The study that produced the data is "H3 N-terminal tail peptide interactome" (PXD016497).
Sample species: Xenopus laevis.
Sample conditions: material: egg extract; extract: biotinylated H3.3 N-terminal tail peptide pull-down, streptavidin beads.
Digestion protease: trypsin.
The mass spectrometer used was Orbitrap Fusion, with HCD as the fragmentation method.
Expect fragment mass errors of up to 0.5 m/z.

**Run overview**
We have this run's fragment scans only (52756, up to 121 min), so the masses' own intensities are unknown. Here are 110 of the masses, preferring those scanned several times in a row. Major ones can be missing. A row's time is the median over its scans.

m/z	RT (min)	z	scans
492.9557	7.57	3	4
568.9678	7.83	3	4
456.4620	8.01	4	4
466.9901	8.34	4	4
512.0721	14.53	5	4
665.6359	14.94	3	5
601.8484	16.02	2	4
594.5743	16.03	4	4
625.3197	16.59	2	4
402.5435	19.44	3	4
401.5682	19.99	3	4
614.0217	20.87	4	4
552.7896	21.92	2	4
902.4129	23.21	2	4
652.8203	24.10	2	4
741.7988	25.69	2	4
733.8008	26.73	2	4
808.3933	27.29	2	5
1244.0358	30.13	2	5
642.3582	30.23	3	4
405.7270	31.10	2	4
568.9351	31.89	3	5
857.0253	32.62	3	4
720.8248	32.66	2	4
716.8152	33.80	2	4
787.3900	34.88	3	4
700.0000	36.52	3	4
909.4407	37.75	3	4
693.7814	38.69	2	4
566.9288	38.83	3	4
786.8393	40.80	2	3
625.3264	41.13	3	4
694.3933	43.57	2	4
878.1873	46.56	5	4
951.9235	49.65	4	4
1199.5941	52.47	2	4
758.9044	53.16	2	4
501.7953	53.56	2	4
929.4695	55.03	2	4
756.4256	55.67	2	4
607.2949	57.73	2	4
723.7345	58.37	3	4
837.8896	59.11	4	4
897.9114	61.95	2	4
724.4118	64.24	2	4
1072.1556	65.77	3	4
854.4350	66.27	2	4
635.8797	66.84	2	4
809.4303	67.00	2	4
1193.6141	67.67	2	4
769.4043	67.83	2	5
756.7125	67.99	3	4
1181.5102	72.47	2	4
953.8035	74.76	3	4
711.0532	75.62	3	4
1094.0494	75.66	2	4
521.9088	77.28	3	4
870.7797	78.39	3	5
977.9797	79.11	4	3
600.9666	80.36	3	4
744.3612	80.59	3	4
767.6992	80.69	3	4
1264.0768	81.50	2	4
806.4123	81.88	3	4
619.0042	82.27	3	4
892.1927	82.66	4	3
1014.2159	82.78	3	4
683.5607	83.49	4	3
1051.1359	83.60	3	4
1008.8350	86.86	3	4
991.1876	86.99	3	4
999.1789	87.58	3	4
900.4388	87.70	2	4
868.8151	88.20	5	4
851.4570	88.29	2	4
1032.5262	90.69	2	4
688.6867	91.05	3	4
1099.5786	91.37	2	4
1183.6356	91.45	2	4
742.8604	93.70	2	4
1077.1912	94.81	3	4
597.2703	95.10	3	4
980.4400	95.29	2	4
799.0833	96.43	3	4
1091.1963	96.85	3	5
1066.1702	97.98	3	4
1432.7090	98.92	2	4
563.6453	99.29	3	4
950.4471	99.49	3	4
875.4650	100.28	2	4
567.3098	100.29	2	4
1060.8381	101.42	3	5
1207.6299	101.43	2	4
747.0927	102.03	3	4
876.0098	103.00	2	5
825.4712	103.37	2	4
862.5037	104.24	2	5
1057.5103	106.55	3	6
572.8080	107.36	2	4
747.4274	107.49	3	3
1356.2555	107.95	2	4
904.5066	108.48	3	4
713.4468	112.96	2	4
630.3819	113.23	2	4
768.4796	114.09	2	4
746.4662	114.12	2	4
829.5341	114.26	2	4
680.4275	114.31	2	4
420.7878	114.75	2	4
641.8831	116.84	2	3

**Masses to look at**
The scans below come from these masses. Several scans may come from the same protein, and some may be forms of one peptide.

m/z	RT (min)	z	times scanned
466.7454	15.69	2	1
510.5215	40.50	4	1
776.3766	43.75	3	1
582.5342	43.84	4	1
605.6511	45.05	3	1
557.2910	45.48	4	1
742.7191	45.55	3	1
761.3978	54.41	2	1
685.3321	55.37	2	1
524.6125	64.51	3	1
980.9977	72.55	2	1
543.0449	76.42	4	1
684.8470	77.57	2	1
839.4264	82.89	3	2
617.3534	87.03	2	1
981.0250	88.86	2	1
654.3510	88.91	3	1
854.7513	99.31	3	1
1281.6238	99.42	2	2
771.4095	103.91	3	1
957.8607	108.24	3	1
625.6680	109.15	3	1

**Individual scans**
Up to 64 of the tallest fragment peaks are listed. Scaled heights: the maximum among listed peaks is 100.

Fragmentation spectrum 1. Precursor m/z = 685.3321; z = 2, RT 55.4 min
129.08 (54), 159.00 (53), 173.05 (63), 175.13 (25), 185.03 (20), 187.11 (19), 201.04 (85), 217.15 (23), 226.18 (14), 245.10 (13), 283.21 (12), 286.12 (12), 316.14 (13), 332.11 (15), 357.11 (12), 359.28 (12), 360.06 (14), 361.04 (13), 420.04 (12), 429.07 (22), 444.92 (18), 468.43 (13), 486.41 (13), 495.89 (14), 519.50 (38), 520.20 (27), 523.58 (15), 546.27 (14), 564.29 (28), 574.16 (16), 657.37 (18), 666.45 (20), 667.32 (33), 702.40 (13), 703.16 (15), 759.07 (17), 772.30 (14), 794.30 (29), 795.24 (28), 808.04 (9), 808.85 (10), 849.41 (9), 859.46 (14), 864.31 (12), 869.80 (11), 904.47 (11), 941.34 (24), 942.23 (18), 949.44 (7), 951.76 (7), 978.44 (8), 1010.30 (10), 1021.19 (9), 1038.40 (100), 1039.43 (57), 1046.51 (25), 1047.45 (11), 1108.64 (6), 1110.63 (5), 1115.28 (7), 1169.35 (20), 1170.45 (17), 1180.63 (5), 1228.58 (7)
Best candidate: TVMPFSQEFQR
Certainty: likely
From: Cytoplasmic FMR1-interacting protein (LOC108709728, A0A1L8H8S7), if the peptide is right
Marked peaks: 173.05 (a2), 175.13 (y1), 201.04 (b2), 332.11 (b3), 429.07 (b4), 519.50 (y8 2+), 794.30 (y6), 941.34 (y7), 942.23 (y7 iso1), 1038.40 (y8), 1039.43 (y8 iso1), 1169.35 (y9), 1170.45 (y9 iso1)

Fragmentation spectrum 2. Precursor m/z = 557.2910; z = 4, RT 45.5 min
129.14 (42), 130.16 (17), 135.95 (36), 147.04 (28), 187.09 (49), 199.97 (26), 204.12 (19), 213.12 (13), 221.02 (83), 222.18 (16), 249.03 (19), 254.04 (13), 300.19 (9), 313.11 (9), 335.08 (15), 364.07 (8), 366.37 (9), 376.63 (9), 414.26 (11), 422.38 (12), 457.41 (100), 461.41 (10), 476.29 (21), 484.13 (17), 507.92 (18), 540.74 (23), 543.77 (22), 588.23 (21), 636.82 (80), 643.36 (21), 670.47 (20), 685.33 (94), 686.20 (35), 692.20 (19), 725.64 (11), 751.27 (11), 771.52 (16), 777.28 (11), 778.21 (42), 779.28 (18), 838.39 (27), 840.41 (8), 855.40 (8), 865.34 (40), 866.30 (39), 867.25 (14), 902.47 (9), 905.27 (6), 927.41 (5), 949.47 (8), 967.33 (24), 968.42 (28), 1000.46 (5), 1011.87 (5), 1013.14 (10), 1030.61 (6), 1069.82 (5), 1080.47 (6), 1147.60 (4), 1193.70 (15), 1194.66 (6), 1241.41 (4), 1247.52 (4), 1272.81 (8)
Best candidate: KKPDSQYGELIESYIRDGK
Certainty: confident
From: UMP-CMP kinase (cmpk1, Q7ZX23)
Marked peaks: 129.14 (b2 2+ or y1-H2O), 135.95 (imm(Y)), 147.04 (y1), 187.09 (y2-NH3), 204.12 (y2), 484.13 (y8 2+), 540.74 (y9 2+), 588.23 (y5), 636.82 (b16 3+), 751.27 (y6), 838.39 (y7), 949.47 (y8-H2O), 967.33 (y8), 1011.87 (b17 2+), 1080.47 (y9), 1193.70 (y10), 1194.66 (y10 iso1)

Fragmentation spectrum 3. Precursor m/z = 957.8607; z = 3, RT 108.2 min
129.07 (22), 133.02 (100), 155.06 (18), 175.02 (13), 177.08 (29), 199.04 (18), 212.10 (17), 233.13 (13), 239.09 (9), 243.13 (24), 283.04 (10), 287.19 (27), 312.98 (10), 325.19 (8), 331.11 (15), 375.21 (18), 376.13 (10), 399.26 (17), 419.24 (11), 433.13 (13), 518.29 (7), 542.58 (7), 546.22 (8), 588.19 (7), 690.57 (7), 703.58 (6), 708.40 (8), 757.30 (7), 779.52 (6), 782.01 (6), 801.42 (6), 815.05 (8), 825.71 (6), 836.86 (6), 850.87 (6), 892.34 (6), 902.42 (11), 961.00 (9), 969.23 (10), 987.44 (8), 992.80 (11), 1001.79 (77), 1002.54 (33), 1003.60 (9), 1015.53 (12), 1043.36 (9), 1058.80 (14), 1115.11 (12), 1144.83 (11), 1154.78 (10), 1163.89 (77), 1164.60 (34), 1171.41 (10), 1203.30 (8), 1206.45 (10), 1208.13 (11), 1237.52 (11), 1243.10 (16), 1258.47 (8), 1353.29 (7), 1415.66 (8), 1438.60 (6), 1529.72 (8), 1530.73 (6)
Best candidate: LGLDFPNLPYLVDGDVKLTQSNAILR
Certainty: confident
From: Glutathione S-transferase (gstm1.S, Q7SZ23)
Marked peaks: 175.02 (y1), 399.26 (b4), 518.29 (a5), 546.22 (b5), 708.40 (y13 2+), 757.30 (b7), 801.42 (y7), 815.05 (y15 2+), 902.42 (y8), 1001.79 (y18 2+), 1015.53 (y9), 1115.11 (y20 2+), 1154.78 (y21-H2O 2+), 1163.89 (y21 2+), 1237.52 (y22 2+), 1529.72 (y14), 1530.73 (y14 iso1)

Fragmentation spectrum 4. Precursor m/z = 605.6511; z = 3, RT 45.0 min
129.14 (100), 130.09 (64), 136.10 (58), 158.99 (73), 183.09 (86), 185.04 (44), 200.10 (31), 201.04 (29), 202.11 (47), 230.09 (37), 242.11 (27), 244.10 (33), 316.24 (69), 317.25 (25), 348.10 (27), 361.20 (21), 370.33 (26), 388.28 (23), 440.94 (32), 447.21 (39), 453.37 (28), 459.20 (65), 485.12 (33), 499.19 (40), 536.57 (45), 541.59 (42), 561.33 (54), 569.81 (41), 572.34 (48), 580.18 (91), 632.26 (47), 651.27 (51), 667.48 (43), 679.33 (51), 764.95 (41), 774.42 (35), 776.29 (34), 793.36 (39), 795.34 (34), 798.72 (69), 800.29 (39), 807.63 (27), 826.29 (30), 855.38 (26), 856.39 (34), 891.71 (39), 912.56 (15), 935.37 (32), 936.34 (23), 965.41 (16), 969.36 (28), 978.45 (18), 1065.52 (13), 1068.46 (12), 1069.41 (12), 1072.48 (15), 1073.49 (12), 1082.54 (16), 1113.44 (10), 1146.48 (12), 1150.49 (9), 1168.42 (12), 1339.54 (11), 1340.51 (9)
Best candidate: SNWNKEQQDLIAQIK
Certainty: probable
From: Kinesin-like protein KIF15-A (kif15-a, Q91785)
Marked peaks: 129.14 (y1-H2O), 158.99 (imm(W)), 202.11 (b2), 230.09 (y4 2+), 242.11 (y2-H2O), 370.33 (y3-H2O or b3-H2O), 388.28 (y3), 459.20 (y4), 572.34 (y5), 667.48 (y6-H2O), 679.33 (b11 2+), 800.29 (y7), 807.63 (y13 2+), 826.29 (b14-H2O 2+ or b14-NH3 2+), 855.38 (y14-H2O 2+), 1113.44 (b9-NH3)

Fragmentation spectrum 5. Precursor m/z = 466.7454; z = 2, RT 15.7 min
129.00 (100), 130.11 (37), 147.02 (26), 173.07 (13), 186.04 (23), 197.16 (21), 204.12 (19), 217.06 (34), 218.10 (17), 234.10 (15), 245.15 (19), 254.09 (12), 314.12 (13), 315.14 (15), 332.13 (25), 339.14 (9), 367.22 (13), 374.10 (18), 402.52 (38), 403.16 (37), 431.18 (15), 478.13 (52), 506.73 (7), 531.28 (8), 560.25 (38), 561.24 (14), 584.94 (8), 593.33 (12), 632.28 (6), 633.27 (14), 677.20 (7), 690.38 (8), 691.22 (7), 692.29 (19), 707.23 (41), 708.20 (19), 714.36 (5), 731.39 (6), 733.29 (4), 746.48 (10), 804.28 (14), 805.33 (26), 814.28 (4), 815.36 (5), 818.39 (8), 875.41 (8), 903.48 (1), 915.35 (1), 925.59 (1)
Best candidate: GAPFEVQGK
Certainty: confident
From: Aminoacyl tRNA synthetase complex-interacting multifunctional protein 1 S homeolog isoform X1 (aimp1.S, A0A8J0TR51)
Marked peaks: 129.00 (b2), 147.02 (y1), 186.04 (y2-H2O), 204.12 (y2), 314.12 (y3-H2O), 315.14 (y3-NH3), 332.13 (y3), 402.52 (y7 2+), 431.18 (y4), 560.25 (y5), 561.24 (y5 iso1), 707.23 (y6), 708.20 (y6 iso1), 804.28 (y7), 875.41 (y8)

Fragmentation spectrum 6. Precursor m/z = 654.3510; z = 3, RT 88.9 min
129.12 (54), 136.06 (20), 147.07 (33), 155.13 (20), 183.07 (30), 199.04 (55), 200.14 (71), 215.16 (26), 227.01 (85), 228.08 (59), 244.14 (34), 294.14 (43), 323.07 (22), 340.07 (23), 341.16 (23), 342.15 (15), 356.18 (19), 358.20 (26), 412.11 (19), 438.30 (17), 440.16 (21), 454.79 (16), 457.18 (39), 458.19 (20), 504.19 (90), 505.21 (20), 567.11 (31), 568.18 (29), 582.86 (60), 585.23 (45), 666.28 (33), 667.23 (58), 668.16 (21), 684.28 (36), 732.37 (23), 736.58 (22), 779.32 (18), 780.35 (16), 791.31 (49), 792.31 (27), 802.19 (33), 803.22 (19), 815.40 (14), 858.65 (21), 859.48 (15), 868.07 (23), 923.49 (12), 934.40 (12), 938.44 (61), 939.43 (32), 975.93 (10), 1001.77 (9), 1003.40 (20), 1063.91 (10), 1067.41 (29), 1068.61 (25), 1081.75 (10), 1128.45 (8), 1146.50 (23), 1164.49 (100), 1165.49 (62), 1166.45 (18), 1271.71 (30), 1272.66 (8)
Best candidate: QTQVQVLPEFGETPLFK
Certainty: confident
From: Gelsolin (gsn.L, A0A8J1LI29)
Marked peaks: 129.12 (y1-H2O), 147.07 (y1), 294.14 (y2), 340.07 (b3-H2O), 358.20 (b3), 440.16 (b4-NH3), 457.18 (b4), 504.19 (y4), 505.21 (y4 iso1), 582.86 (y10 2+), 585.23 (b5), 666.28 (b6-H2O), 667.23 (b6-NH3), 668.16 (b6-NH3 iso1), 684.28 (b6), 779.32 (b7-H2O), 791.31 (y7), 792.31 (y7 iso1), 802.19 (y14 2+), 938.44 (y8), 939.43 (y8 iso1), 1067.41 (y9), 1068.61 (y9 iso1), 1146.50 (y10-H2O), 1164.49 (y10), 1165.49 (y10 iso1)

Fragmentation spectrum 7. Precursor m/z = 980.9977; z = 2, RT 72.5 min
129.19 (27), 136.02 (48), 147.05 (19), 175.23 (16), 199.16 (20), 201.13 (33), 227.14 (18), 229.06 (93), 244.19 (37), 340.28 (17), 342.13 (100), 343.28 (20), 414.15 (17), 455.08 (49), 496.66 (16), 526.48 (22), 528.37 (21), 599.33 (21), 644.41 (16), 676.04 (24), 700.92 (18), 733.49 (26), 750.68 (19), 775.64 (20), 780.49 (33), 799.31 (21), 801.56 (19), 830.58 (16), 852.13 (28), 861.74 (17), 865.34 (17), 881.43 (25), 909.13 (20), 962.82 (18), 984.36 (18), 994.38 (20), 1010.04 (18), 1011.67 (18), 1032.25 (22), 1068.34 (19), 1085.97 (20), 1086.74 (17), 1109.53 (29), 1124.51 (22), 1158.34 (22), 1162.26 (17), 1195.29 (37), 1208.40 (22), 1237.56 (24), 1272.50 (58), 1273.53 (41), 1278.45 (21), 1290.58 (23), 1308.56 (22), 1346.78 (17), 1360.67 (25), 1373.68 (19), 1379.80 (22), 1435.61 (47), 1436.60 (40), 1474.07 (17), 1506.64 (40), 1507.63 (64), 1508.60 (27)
Best candidate: DLLIAYYDVDYEKNVK
Certainty: confident
From: Protein disulfide-isomerase (pdia3.S, Q7ZWU3)
Marked peaks: 136.02 (imm(Y)), 147.05 (y1), 201.13 (a2), 229.06 (b2), 342.13 (b3), 455.08 (b4), 599.33 (y5-H2O), 780.49 (y6), 801.56 (b13 2+ or y13-H2O 2+), 994.38 (y8), 1109.53 (y9), 1272.50 (y10), 1273.53 (y10 iso1), 1435.61 (y11), 1436.60 (y11 iso1), 1506.64 (y12)

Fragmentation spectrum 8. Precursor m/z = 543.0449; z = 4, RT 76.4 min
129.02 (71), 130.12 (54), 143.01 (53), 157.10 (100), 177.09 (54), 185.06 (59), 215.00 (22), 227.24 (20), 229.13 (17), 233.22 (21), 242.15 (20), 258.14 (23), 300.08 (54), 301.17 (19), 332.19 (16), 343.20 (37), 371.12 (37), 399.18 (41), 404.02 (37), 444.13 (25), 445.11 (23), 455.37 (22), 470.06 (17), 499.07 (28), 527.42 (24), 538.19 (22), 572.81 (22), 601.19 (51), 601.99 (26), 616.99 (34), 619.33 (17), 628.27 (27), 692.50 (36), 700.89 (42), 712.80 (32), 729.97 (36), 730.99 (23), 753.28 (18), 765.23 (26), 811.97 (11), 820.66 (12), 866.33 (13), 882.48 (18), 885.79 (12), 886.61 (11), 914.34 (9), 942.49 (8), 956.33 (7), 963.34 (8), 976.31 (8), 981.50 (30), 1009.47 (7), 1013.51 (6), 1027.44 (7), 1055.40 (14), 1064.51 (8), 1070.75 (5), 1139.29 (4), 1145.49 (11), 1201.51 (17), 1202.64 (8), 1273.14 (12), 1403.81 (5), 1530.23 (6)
Best candidate: AIDVIQAGQEYVEHIVKEK
Certainty: confident
From: DnaJ homolog subfamily C member 8 (XELAEV_18015121mg, A0A974DHF0)
Marked peaks: 129.02 (y1-H2O), 157.10 (a2), 185.06 (b2), 258.14 (y2-H2O), 300.08 (b3), 371.12 (a4), 399.18 (b4), 404.02 (y3), 572.81 (y9 2+), 628.27 (y10-H2O 2+), 692.50 (y11-H2O 2+), 729.97 (y12 2+), 753.28 (y6), 765.23 (y13 2+), 882.48 (y7), 885.79 (y15 2+), 981.50 (y8)

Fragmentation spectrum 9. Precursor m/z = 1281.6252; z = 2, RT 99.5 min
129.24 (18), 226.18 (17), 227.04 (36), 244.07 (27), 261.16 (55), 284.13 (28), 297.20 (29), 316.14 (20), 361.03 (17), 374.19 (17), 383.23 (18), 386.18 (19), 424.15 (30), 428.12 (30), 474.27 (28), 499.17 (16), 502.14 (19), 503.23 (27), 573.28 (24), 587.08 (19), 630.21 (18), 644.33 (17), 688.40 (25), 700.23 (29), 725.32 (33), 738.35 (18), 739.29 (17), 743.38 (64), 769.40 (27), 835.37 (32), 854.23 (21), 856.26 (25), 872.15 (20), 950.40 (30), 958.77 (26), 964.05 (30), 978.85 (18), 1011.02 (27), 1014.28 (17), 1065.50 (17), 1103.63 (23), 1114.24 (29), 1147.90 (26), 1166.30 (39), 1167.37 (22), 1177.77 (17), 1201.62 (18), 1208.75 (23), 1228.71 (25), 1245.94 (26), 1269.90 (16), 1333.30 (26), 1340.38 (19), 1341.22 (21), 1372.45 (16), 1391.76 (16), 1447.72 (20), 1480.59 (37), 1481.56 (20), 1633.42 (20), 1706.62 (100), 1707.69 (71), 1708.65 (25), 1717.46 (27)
Best candidate: ILGVSASDIPEGQETDDFWGAIGGK
Certainty: confident
From: Gelsolin (gsn.L, A0A8J1LI29)
Marked peaks: 227.04 (b2), 244.07 (y3-NH3), 261.16 (y3), 284.13 (b3), 374.19 (y4), 383.23 (b4), 502.14 (y6), 688.40 (y7), 725.32 (b8-H2O), 743.38 (b8), 835.37 (y8), 856.26 (b9), 950.40 (y9), 1065.50 (y10), 1166.30 (y11), 1167.37 (y11 iso1), 1480.59 (y14), 1481.56 (y14 iso1), 1706.62 (y16), 1707.69 (y16 iso1)

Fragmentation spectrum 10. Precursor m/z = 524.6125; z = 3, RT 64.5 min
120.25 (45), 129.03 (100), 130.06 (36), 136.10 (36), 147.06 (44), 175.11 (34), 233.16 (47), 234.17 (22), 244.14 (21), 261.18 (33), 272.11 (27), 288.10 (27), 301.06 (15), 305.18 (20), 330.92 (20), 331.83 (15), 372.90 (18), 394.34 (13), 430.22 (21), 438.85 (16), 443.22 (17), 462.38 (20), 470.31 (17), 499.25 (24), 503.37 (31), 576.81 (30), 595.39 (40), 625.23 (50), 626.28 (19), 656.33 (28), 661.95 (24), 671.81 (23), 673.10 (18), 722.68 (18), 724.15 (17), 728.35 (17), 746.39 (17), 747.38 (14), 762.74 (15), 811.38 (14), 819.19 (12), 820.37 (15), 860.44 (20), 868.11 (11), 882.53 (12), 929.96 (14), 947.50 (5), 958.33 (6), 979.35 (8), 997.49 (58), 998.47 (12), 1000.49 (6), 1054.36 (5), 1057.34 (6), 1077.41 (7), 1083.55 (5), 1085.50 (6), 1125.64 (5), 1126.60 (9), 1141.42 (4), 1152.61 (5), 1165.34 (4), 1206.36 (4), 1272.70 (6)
Best candidate: FIADKDASVVGFFR
Certainty: confident
From: a variant or close relative of Protein disulfide-isomerase (pdia3.S, Q7ZWU3)
Marked peaks: 120.25 (imm(F)), 175.11 (y1), 233.16 (a2), 261.18 (b2), 288.10 (b5 2+), 305.18 (y2-NH3), 499.25 (y9 2+), 625.23 (y5), 626.28 (y5 iso1), 656.33 (y12 2+), 811.38 (y7), 882.53 (y8), 947.50 (b9), 979.35 (y9-H2O), 997.49 (y9), 998.47 (y9 iso1), 1085.50 (b11-H2O), 1125.64 (y10)

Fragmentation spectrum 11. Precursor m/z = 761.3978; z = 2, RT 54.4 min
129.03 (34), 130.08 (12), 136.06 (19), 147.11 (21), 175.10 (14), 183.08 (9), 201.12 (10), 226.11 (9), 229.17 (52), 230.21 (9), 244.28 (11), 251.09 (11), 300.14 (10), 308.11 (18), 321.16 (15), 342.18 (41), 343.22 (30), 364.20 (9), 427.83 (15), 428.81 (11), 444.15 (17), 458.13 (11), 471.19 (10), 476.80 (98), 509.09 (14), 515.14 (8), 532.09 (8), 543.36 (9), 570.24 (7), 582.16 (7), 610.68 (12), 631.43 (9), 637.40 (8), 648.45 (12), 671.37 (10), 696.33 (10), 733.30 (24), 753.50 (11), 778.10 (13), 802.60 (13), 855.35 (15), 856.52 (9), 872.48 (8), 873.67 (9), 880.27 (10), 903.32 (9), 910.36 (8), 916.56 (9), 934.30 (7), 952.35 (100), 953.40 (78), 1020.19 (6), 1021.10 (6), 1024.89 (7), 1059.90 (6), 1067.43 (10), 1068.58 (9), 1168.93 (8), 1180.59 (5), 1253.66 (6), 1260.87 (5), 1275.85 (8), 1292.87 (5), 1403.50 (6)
Best candidate: VEILDPPSGAVPGDR
Certainty: confident
From: Aminoacyl tRNA synthetase complex-interacting multifunctional protein 1 S homeolog isoform X1 (aimp1.S, A0A8J0TR51)
Marked peaks: 175.10 (y1), 201.12 (a2), 229.17 (b2), 342.18 (b3), 444.15 (y4), 476.80 (y10 2+), 543.36 (y5), 570.24 (b5), 671.37 (y7), 855.35 (y9), 856.52 (y9 iso1), 934.30 (y10-H2O), 952.35 (y10), 953.40 (y10 iso1), 1067.43 (y11), 1180.59 (y12)

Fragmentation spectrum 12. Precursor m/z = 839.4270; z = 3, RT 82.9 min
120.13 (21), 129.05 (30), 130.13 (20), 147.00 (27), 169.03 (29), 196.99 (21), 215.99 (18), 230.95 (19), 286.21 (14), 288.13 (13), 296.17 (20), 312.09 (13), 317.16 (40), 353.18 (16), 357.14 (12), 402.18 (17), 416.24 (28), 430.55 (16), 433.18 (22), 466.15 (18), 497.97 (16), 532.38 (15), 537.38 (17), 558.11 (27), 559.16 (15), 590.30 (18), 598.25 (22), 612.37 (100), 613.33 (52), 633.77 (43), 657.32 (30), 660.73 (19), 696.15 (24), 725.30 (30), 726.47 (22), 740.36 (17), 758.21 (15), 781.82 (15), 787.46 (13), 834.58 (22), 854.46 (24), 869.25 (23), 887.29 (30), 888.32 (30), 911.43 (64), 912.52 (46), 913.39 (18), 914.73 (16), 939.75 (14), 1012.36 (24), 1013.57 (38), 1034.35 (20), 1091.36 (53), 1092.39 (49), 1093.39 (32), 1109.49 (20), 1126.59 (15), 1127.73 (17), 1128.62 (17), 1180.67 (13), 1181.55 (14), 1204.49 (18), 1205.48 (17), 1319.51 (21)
Best candidate: SFGHEVTEFGLDANTGELPVVGIK
Certainty: confident
From: Protein disulfide-isomerase (pdia3.S, Q7ZWU3)
Marked peaks: 129.05 (y1-H2O), 147.00 (y1), 317.16 (y3), 416.24 (y4), 558.11 (b5), 590.30 (y12-H2O 2+), 612.37 (y6), 613.33 (y6 iso1), 657.32 (y13 2+ or b6), 660.73 (b12 2+), 725.30 (y7), 758.21 (b7), 854.46 (y8), 869.25 (b8-H2O), 887.29 (b8), 911.43 (y9), 912.52 (y9 iso1), 1012.36 (y10), 1034.35 (b9), 1091.36 (b10), 1109.49 (y11-NH3), 1126.59 (y11), 1204.49 (b11), 1319.51 (b12)

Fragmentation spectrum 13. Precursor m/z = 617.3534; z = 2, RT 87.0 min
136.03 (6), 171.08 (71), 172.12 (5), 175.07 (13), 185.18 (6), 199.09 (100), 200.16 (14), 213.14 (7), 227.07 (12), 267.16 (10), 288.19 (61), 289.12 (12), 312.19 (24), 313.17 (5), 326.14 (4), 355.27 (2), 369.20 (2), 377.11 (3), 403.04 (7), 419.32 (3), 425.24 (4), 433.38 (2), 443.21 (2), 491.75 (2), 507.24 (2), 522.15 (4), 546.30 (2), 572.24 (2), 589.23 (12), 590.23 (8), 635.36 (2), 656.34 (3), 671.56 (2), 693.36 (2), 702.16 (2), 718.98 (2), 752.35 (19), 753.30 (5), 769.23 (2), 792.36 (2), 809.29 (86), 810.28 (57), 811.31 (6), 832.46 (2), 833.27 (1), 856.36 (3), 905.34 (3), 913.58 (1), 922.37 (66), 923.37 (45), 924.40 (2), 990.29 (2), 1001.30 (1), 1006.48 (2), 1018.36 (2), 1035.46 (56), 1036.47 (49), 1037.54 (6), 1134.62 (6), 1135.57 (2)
Best candidate: VVILGYWDIR
Certainty: confident
From: Glutathione S-transferase (gstm1.S, Q7SZ23)
Marked peaks: 136.03 (imm(Y)), 171.08 (a2), 175.07 (y1), 199.09 (b2), 288.19 (y2), 312.19 (b3), 403.04 (y3), 425.24 (b4), 572.24 (y4-NH3), 589.23 (y4), 752.35 (y5), 753.30 (y5 iso1), 792.36 (y6-NH3), 809.29 (y6), 810.28 (y6 iso1), 905.34 (y7-NH3), 922.37 (y7), 923.37 (y7 iso1), 1035.46 (y8), 1134.62 (y9), 1135.57 (y9 iso1)

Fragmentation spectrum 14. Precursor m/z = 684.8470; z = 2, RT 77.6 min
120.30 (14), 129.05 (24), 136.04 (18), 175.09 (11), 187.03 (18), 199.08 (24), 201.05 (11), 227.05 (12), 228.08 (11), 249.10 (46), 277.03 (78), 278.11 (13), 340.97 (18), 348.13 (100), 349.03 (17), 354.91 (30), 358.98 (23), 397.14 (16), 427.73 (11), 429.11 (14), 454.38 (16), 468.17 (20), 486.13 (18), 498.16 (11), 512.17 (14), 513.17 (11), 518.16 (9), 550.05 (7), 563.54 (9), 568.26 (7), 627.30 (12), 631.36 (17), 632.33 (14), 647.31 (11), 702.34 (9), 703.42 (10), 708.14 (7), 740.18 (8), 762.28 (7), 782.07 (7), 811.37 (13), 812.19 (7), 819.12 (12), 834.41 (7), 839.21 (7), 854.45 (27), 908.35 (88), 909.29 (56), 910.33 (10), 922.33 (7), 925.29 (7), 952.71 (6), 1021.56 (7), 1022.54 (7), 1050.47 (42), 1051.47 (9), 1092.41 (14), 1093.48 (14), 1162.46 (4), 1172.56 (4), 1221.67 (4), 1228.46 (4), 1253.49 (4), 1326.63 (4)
Best candidate: FEALPAIDAYMK
Certainty: confident
From: Glutathione S-transferase (gstm1.S, Q7SZ23)
Marked peaks: 129.05 (y1-H2O), 136.04 (imm(Y)), 249.10 (a2), 277.03 (b2), 348.13 (b3), 512.17 (y4), 627.30 (y5), 740.18 (y6), 811.37 (y7), 812.19 (y7 iso1), 839.21 (b8-H2O), 908.35 (y8), 909.29 (y8 iso1), 1021.56 (y9), 1092.41 (y10), 1221.67 (y11)

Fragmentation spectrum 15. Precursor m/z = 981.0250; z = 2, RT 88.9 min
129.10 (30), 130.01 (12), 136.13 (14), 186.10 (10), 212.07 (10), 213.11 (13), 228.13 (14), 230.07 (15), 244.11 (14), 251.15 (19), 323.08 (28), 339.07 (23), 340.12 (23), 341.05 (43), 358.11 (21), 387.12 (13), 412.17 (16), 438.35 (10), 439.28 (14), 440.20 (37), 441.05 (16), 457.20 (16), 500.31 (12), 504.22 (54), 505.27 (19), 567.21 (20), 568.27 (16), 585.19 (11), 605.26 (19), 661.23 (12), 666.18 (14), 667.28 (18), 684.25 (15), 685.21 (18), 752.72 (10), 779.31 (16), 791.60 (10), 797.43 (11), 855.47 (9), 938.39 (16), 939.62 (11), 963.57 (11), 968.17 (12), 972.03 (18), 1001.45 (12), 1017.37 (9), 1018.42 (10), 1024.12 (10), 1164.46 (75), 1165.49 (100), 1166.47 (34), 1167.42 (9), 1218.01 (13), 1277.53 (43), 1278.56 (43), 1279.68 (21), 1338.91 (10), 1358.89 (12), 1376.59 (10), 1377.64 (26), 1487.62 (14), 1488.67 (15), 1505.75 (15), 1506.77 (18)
The same neutral mass as scan 6, in a different charge state and at about the same time. Shared peaks include that scan's b3, b4, b5, b6, y4, y8 and y10.
Best candidate: QTQVQVLPEFGETPLFK
Certainty: confident
From: Gelsolin (gsn.L, A0A8J1LI29)
Marked peaks: 129.10 (y1-H2O), 212.07 (b2-H2O), 213.11 (b2-NH3), 230.07 (b2), 341.05 (b3-NH3), 358.11 (b3), 440.20 (b4-NH3), 457.20 (b4), 504.22 (y4), 505.27 (y4 iso1), 567.21 (b5-H2O), 585.19 (b5), 605.26 (y5), 666.18 (b6-H2O), 667.28 (b6-NH3), 684.25 (b6), 752.72 (y13 2+), 779.31 (b7-H2O), 797.43 (b7), 938.39 (y8), 972.03 (prec-H2O 2+), 1164.46 (y10), 1277.53 (y11), 1278.56 (y11 iso1), 1376.59 (y12)

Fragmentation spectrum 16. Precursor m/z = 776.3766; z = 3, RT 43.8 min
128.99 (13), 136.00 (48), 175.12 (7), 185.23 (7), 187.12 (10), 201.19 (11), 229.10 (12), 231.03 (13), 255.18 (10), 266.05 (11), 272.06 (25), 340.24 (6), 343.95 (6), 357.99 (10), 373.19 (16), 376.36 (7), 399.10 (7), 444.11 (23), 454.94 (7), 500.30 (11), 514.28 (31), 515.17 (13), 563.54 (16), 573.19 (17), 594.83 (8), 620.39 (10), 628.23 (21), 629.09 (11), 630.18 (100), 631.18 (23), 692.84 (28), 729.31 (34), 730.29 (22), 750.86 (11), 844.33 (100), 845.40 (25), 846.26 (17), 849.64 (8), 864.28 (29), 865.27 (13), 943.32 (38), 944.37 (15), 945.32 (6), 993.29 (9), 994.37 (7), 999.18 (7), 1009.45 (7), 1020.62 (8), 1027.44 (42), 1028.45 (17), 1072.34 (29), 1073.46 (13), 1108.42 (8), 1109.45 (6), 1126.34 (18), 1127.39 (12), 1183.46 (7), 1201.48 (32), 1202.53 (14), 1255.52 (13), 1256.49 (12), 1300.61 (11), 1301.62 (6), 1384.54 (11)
Best candidate: KHPDADSLYVEEVDVGEATPR
Certainty: confident
From: Aminoacyl tRNA synthetase complex-interacting multifunctional protein 1 S homeolog isoform X1 (aimp1.S, A0A8J0TR51)
Marked peaks: 136.00 (imm(Y)), 175.12 (y1), 187.12 (y3 2+), 266.05 (b2), 272.06 (y2), 373.19 (y3), 444.11 (y4), 514.28 (b9 2+), 563.54 (b10 2+), 573.19 (y5), 628.23 (b11 2+), 630.18 (y6), 631.18 (y6 iso1), 692.84 (b12 2+), 729.31 (y7), 844.33 (y8), 845.40 (y8 iso1), 849.64 (b15 2+), 864.28 (b8), 865.27 (b8 iso1), 943.32 (y9), 944.37 (y9 iso1), 1009.45 (b9-H2O), 1027.44 (b9), 1072.34 (y10), 1073.46 (y10 iso1), 1108.42 (b10-H2O), 1126.34 (b10), 1127.39 (b10 iso1), 1183.46 (y11-H2O), 1201.48 (y11), 1202.53 (y11 iso1), 1255.52 (b11), 1256.49 (b11 iso1), 1300.61 (y12), 1301.62 (y12 iso1), 1384.54 (b12)

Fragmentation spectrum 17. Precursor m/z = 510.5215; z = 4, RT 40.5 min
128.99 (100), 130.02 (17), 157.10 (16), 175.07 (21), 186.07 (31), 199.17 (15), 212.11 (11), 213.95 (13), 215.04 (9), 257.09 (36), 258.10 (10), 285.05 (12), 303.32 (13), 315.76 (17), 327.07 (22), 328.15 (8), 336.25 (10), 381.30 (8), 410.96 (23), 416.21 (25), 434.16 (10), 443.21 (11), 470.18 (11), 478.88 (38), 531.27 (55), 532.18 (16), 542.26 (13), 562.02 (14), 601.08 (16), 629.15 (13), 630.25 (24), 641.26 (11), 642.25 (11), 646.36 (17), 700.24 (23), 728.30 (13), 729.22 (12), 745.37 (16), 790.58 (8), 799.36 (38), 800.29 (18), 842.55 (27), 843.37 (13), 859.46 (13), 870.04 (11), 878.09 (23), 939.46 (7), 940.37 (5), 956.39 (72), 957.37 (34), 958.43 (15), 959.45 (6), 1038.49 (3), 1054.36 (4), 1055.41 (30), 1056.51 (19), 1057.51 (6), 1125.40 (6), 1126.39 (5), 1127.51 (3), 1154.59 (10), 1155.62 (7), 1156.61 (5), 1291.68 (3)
Best candidate: AGGVASGFTHVVPNDVDIKR
Certainty: confident
From: Gelsolin (gsn.L, A0A8J1LI29)
Marked peaks: 128.99 (b2), 157.10 (y1-H2O), 175.07 (y1), 186.07 (b3), 257.09 (a4), 285.05 (b4), 315.76 (y5 2+), 416.21 (y3), 434.16 (b10-H2O 2+), 443.21 (b6), 478.88 (y8 2+), 531.27 (y4), 532.18 (y4 iso1), 542.26 (b12 2+), 562.02 (y15 3+), 629.15 (b8-H2O), 630.25 (y5), 646.36 (y11 2+), 728.30 (y6-NH3), 745.37 (y6), 799.36 (y14 2+), 842.55 (y15 2+), 859.46 (y7), 878.09 (y16 2+), 939.46 (y8-NH3), 940.37 (y8-NH3 iso1), 956.39 (y8), 957.37 (y8 iso1), 1038.49 (y9-NH3), 1055.41 (y9), 1056.51 (y9 iso1), 1154.59 (y10), 1155.62 (y10 iso1), 1291.68 (y11)

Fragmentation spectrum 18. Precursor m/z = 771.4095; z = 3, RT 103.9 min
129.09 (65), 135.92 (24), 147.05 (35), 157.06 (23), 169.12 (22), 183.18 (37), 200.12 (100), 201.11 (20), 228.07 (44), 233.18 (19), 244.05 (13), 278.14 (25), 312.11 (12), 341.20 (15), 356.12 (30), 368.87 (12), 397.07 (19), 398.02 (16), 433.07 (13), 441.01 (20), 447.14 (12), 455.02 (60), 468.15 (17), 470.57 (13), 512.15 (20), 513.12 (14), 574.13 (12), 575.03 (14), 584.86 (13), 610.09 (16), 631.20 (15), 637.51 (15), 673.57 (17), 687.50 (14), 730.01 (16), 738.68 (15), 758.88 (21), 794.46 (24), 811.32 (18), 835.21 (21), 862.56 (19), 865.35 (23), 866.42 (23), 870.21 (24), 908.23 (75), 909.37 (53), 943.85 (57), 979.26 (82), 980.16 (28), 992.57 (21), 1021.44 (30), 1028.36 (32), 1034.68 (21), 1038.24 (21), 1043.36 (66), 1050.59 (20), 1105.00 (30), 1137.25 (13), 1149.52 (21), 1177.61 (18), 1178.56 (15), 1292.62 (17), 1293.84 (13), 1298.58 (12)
Compared with scan 14, the neutral mass is about 943.53 Da heavier. Recurring here: that scan's y4, y7, y8 and y9.
Best candidate: NLQAFLTRFEALPAIDAYMK
Certainty: confident
From: Glutathione S-transferase (gstm1.S, Q7SZ23)
Marked peaks: 129.09 (y1-H2O), 135.92 (imm(Y)), 147.05 (y1), 200.12 (a2), 228.07 (b2), 278.14 (y2), 356.12 (b3), 455.02 (y8 2+), 512.15 (y4), 637.51 (b11-H2O 2+), 811.32 (y7), 870.21 (y15 2+), 908.23 (y8), 909.37 (y8 iso1), 943.85 (y16 2+), 979.26 (y17 2+), 1021.44 (y9), 1043.36 (y18 2+)

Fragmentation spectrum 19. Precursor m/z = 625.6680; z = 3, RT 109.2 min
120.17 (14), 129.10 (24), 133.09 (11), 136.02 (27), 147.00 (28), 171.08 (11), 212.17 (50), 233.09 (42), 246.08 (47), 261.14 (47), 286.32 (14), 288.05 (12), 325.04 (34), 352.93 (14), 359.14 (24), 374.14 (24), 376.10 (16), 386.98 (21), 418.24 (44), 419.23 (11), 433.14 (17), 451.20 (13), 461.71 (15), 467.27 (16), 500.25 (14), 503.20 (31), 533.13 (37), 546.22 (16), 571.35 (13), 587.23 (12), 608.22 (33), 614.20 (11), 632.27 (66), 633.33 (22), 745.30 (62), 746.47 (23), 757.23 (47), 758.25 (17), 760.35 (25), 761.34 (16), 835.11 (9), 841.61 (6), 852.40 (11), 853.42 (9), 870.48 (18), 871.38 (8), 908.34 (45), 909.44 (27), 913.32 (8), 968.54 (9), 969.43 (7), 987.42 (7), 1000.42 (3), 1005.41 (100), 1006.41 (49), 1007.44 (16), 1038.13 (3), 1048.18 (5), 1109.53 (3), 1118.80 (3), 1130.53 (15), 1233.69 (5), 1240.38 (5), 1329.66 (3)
Relative to scan 3, the neutral mass is about 996.58 Da lighter. Shared peaks include scan 3's b5 and b7. Moved by the same mass, divided by the ion's charge: scan 3's y14 to 533.13 (y5 here), y18 2+ to 503.20 (y9 2+ here).
Best candidate: LGLDFPNLPYLVDGDVK
Certainty: confident
From: Glutathione S-transferase (gstm1.S, Q7SZ23)
Marked peaks: 129.10 (y1-H2O), 136.02 (imm(Y)), 147.00 (y1), 171.08 (b2), 246.08 (y2), 418.24 (y4), 419.23 (y4 iso1), 503.20 (y9 2+), 533.13 (y5), 546.22 (b5), 614.20 (y6-H2O), 632.27 (y6), 633.33 (y6 iso1), 745.30 (y7), 746.47 (y7 iso1), 757.23 (b7), 758.25 (b7 iso1), 852.40 (b8-H2O), 870.48 (b8), 871.38 (b8 iso1), 908.34 (y8), 909.44 (y8 iso1), 987.42 (y9-H2O), 1005.41 (y9), 1006.41 (y9 iso1), 1130.53 (b10), 1329.66 (y12)

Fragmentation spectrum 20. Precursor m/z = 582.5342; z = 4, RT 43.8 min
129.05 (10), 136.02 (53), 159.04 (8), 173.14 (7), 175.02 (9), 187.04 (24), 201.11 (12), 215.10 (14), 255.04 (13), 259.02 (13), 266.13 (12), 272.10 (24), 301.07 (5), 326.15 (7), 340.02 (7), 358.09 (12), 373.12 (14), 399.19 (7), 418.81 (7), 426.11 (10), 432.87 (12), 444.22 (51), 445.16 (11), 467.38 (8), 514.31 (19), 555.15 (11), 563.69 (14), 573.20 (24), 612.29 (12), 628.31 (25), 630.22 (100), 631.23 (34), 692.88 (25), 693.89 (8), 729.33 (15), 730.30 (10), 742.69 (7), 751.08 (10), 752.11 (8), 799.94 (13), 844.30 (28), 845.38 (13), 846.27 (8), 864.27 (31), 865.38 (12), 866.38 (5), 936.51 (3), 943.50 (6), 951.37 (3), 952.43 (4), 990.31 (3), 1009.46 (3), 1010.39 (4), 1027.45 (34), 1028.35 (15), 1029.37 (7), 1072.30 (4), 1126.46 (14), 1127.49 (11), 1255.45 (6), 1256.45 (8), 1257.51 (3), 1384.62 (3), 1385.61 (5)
The same neutral mass as scan 16, at another charge and at about the same time. The peaks in common include scan 16's y3 2+, y4, y5, y6, y7, y8, y9 and y10.
Best candidate: KHPDADSLYVEEVDVGEATPR
Certainty: confident
From: Aminoacyl tRNA synthetase complex-interacting multifunctional protein 1 S homeolog isoform X1 (aimp1.S, A0A8J0TR51)
Marked peaks: 136.02 (imm(Y)), 175.02 (y1), 187.04 (y3 2+), 255.04 (y2-NH3), 266.13 (b2), 272.10 (y2), 373.12 (y3), 426.11 (y4-H2O), 432.87 (b8 2+), 444.22 (y4), 445.16 (y4 iso1), 514.31 (b9 2+), 563.69 (b10 2+), 573.20 (y5), 612.29 (y6-H2O), 628.31 (b11 2+), 630.22 (y6), 631.23 (y6 iso1), 692.88 (b12 2+), 729.33 (y7), 799.94 (b14 2+), 844.30 (y8), 845.38 (y8 iso1), 864.27 (b8), 865.38 (b8 iso1), 943.50 (y9), 1009.46 (b9-H2O), 1010.39 (b9-NH3), 1027.45 (b9), 1072.30 (y10), 1126.46 (b10), 1127.49 (b10 iso1), 1255.45 (b11), 1384.62 (b12)

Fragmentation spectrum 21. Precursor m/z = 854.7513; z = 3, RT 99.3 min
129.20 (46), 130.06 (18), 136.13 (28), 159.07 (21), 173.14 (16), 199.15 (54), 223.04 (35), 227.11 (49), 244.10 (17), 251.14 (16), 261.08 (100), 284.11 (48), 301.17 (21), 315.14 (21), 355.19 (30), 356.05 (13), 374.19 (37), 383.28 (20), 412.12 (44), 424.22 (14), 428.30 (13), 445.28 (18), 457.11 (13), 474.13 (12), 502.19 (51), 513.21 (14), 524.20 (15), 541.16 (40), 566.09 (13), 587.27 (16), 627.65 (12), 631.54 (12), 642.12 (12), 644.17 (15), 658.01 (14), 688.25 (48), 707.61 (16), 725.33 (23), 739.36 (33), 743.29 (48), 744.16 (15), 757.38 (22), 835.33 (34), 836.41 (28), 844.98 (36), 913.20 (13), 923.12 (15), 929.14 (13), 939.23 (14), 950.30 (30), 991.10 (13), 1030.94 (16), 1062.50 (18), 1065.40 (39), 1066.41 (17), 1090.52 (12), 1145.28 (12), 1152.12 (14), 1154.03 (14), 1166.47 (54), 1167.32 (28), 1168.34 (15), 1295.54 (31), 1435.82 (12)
The same neutral mass as scan 9, at another charge and at about the same time. Recurring here: that scan's y3, y4, y6, y7, y8, y9, y10 and y11.
Best candidate: ILGVSASDIPEGQETDDFWGAIGGK
Certainty: confident
From: Gelsolin (gsn.L, A0A8J1LI29)
Marked peaks: 159.07 (imm(W)), 199.15 (a2), 223.04 (y5 2+), 227.11 (b2), 244.10 (y3-NH3), 261.08 (y3), 284.11 (b3), 355.19 (a4), 374.19 (y4), 383.28 (b4), 445.28 (y5), 502.19 (y6), 513.21 (a6), 541.16 (b6), 688.25 (y7), 725.33 (b8-H2O), 743.29 (b8), 744.16 (b8 iso1), 835.33 (y8), 844.98 (y16-H2O 2+), 950.30 (y9), 1030.94 (b19 2+), 1065.40 (y10), 1066.41 (y10 iso1), 1090.52 (y21 2+), 1166.47 (y11), 1167.32 (y11 iso1), 1295.54 (y12)

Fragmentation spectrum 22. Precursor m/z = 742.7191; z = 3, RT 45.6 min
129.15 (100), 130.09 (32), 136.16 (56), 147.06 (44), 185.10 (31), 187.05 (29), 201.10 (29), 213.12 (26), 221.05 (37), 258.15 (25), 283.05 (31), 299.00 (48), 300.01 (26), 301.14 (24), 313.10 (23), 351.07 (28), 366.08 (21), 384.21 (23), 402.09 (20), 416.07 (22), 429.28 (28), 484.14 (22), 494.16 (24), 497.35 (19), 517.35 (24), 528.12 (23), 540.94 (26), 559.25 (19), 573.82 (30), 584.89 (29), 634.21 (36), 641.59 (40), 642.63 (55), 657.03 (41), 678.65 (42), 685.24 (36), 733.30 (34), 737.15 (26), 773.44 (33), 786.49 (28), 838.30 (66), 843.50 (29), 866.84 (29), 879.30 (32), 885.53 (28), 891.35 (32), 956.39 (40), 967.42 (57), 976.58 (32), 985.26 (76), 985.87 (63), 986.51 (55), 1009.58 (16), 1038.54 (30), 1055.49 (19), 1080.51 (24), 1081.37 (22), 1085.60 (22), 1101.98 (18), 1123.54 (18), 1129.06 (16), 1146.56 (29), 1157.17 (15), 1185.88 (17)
The same neutral mass as scan 2, in a different charge state and at about the same time. Shared peaks include scan 2's y1, y7, y8, y8 2+, y9 and y9 2+.
Best candidate: KKPDSQYGELIESYIRDGK
Certainty: probable
From: UMP-CMP kinase (cmpk1, Q7ZX23)
Marked peaks: 129.15 (b2 2+ or y1-H2O), 136.16 (imm(Y)), 147.06 (y1), 187.05 (y2-NH3), 484.14 (y8 2+), 517.35 (b9 2+), 540.94 (y9 2+), 573.82 (b10 2+), 584.89 (b15 3+), 838.30 (y7), 879.30 (y15 2+), 967.42 (y8), 985.26 (y17 2+), 1080.51 (y9), 1146.56 (b10)

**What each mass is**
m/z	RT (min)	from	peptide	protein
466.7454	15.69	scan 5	GAPFEVQGK	aimp1.S
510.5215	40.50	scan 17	AGGVASGFTHVVPNDVDIKR	gsn.L
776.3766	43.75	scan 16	KHPDADSLYVEEVDVGEATPR	aimp1.S
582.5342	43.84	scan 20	KHPDADSLYVEEVDVGEATPR	aimp1.S
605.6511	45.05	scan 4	SNWNKEQQDLIAQIK	kif15-a
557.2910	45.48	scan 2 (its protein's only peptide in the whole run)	KKPDSQYGELIESYIRDGK	cmpk1 (rests on one peptide)
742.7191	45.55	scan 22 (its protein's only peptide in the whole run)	KKPDSQYGELIESYIRDGK	cmpk1 (rests on one peptide)
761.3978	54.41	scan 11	VEILDPPSGAVPGDR	aimp1.S
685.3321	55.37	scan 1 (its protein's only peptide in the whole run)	TVMPFSQEFQR (uncertain)	Cytoplasmic FMR1-interacting protein (A0A1L8H8S7), if the peptide is right (rests on one peptide)
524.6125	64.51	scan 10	FIADKDASVVGFFR	a variant or close relative of pdia3.S
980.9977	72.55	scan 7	DLLIAYYDVDYEKNVK	pdia3.S
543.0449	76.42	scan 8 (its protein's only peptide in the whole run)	AIDVIQAGQEYVEHIVKEK	DnaJ homolog subfamily C member 8 (A0A974DHF0) (rests on one peptide)
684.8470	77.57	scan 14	FEALPAIDAYMK	gstm1.S
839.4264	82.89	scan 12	SFGHEVTEFGLDANTGELPVVGIK	pdia3.S
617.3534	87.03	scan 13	VVILGYWDIR	gstm1.S
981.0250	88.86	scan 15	QTQVQVLPEFGETPLFK	gsn.L
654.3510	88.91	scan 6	QTQVQVLPEFGETPLFK	gsn.L
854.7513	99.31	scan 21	ILGVSASDIPEGQETDDFWGAIGGK	gsn.L
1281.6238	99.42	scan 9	ILGVSASDIPEGQETDDFWGAIGGK	gsn.L
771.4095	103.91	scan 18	NLQAFLTRFEALPAIDAYMK	gstm1.S
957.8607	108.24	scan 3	LGLDFPNLPYLVDGDVKLTQSNAILR	gstm1.S
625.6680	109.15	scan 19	LGLDFPNLPYLVDGDVK	gstm1.S

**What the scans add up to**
- Scans 3, 13, 14, 18 and 19: 5 peptides of Glutathione S-transferase (gstm1.S, Q7SZ23). These scans cover residues 2-11, 53-78 and 180-199 of its 219 residues.
- Scans 5, 11, 16 and 20: 3 peptides of Aminoacyl tRNA synthetase complex-interacting multifunctional protein 1 S homeolog isoform X1 (aimp1.S, A0A8J0TR51). These scans cover residues 195-215, 264-278 and 318-326 of its 340 residues.
- Scans 6, 9, 15, 17 and 21: 3 peptides of Gelsolin (gsn.L, A0A8J1LI29). These scans cover residues 152-171, 357-373 and 612-636 of its 769 residues.
- Scans 7, 10 and 12: 3 peptides of Protein disulfide-isomerase (pdia3.S, Q7ZWU3) or of its close relatives.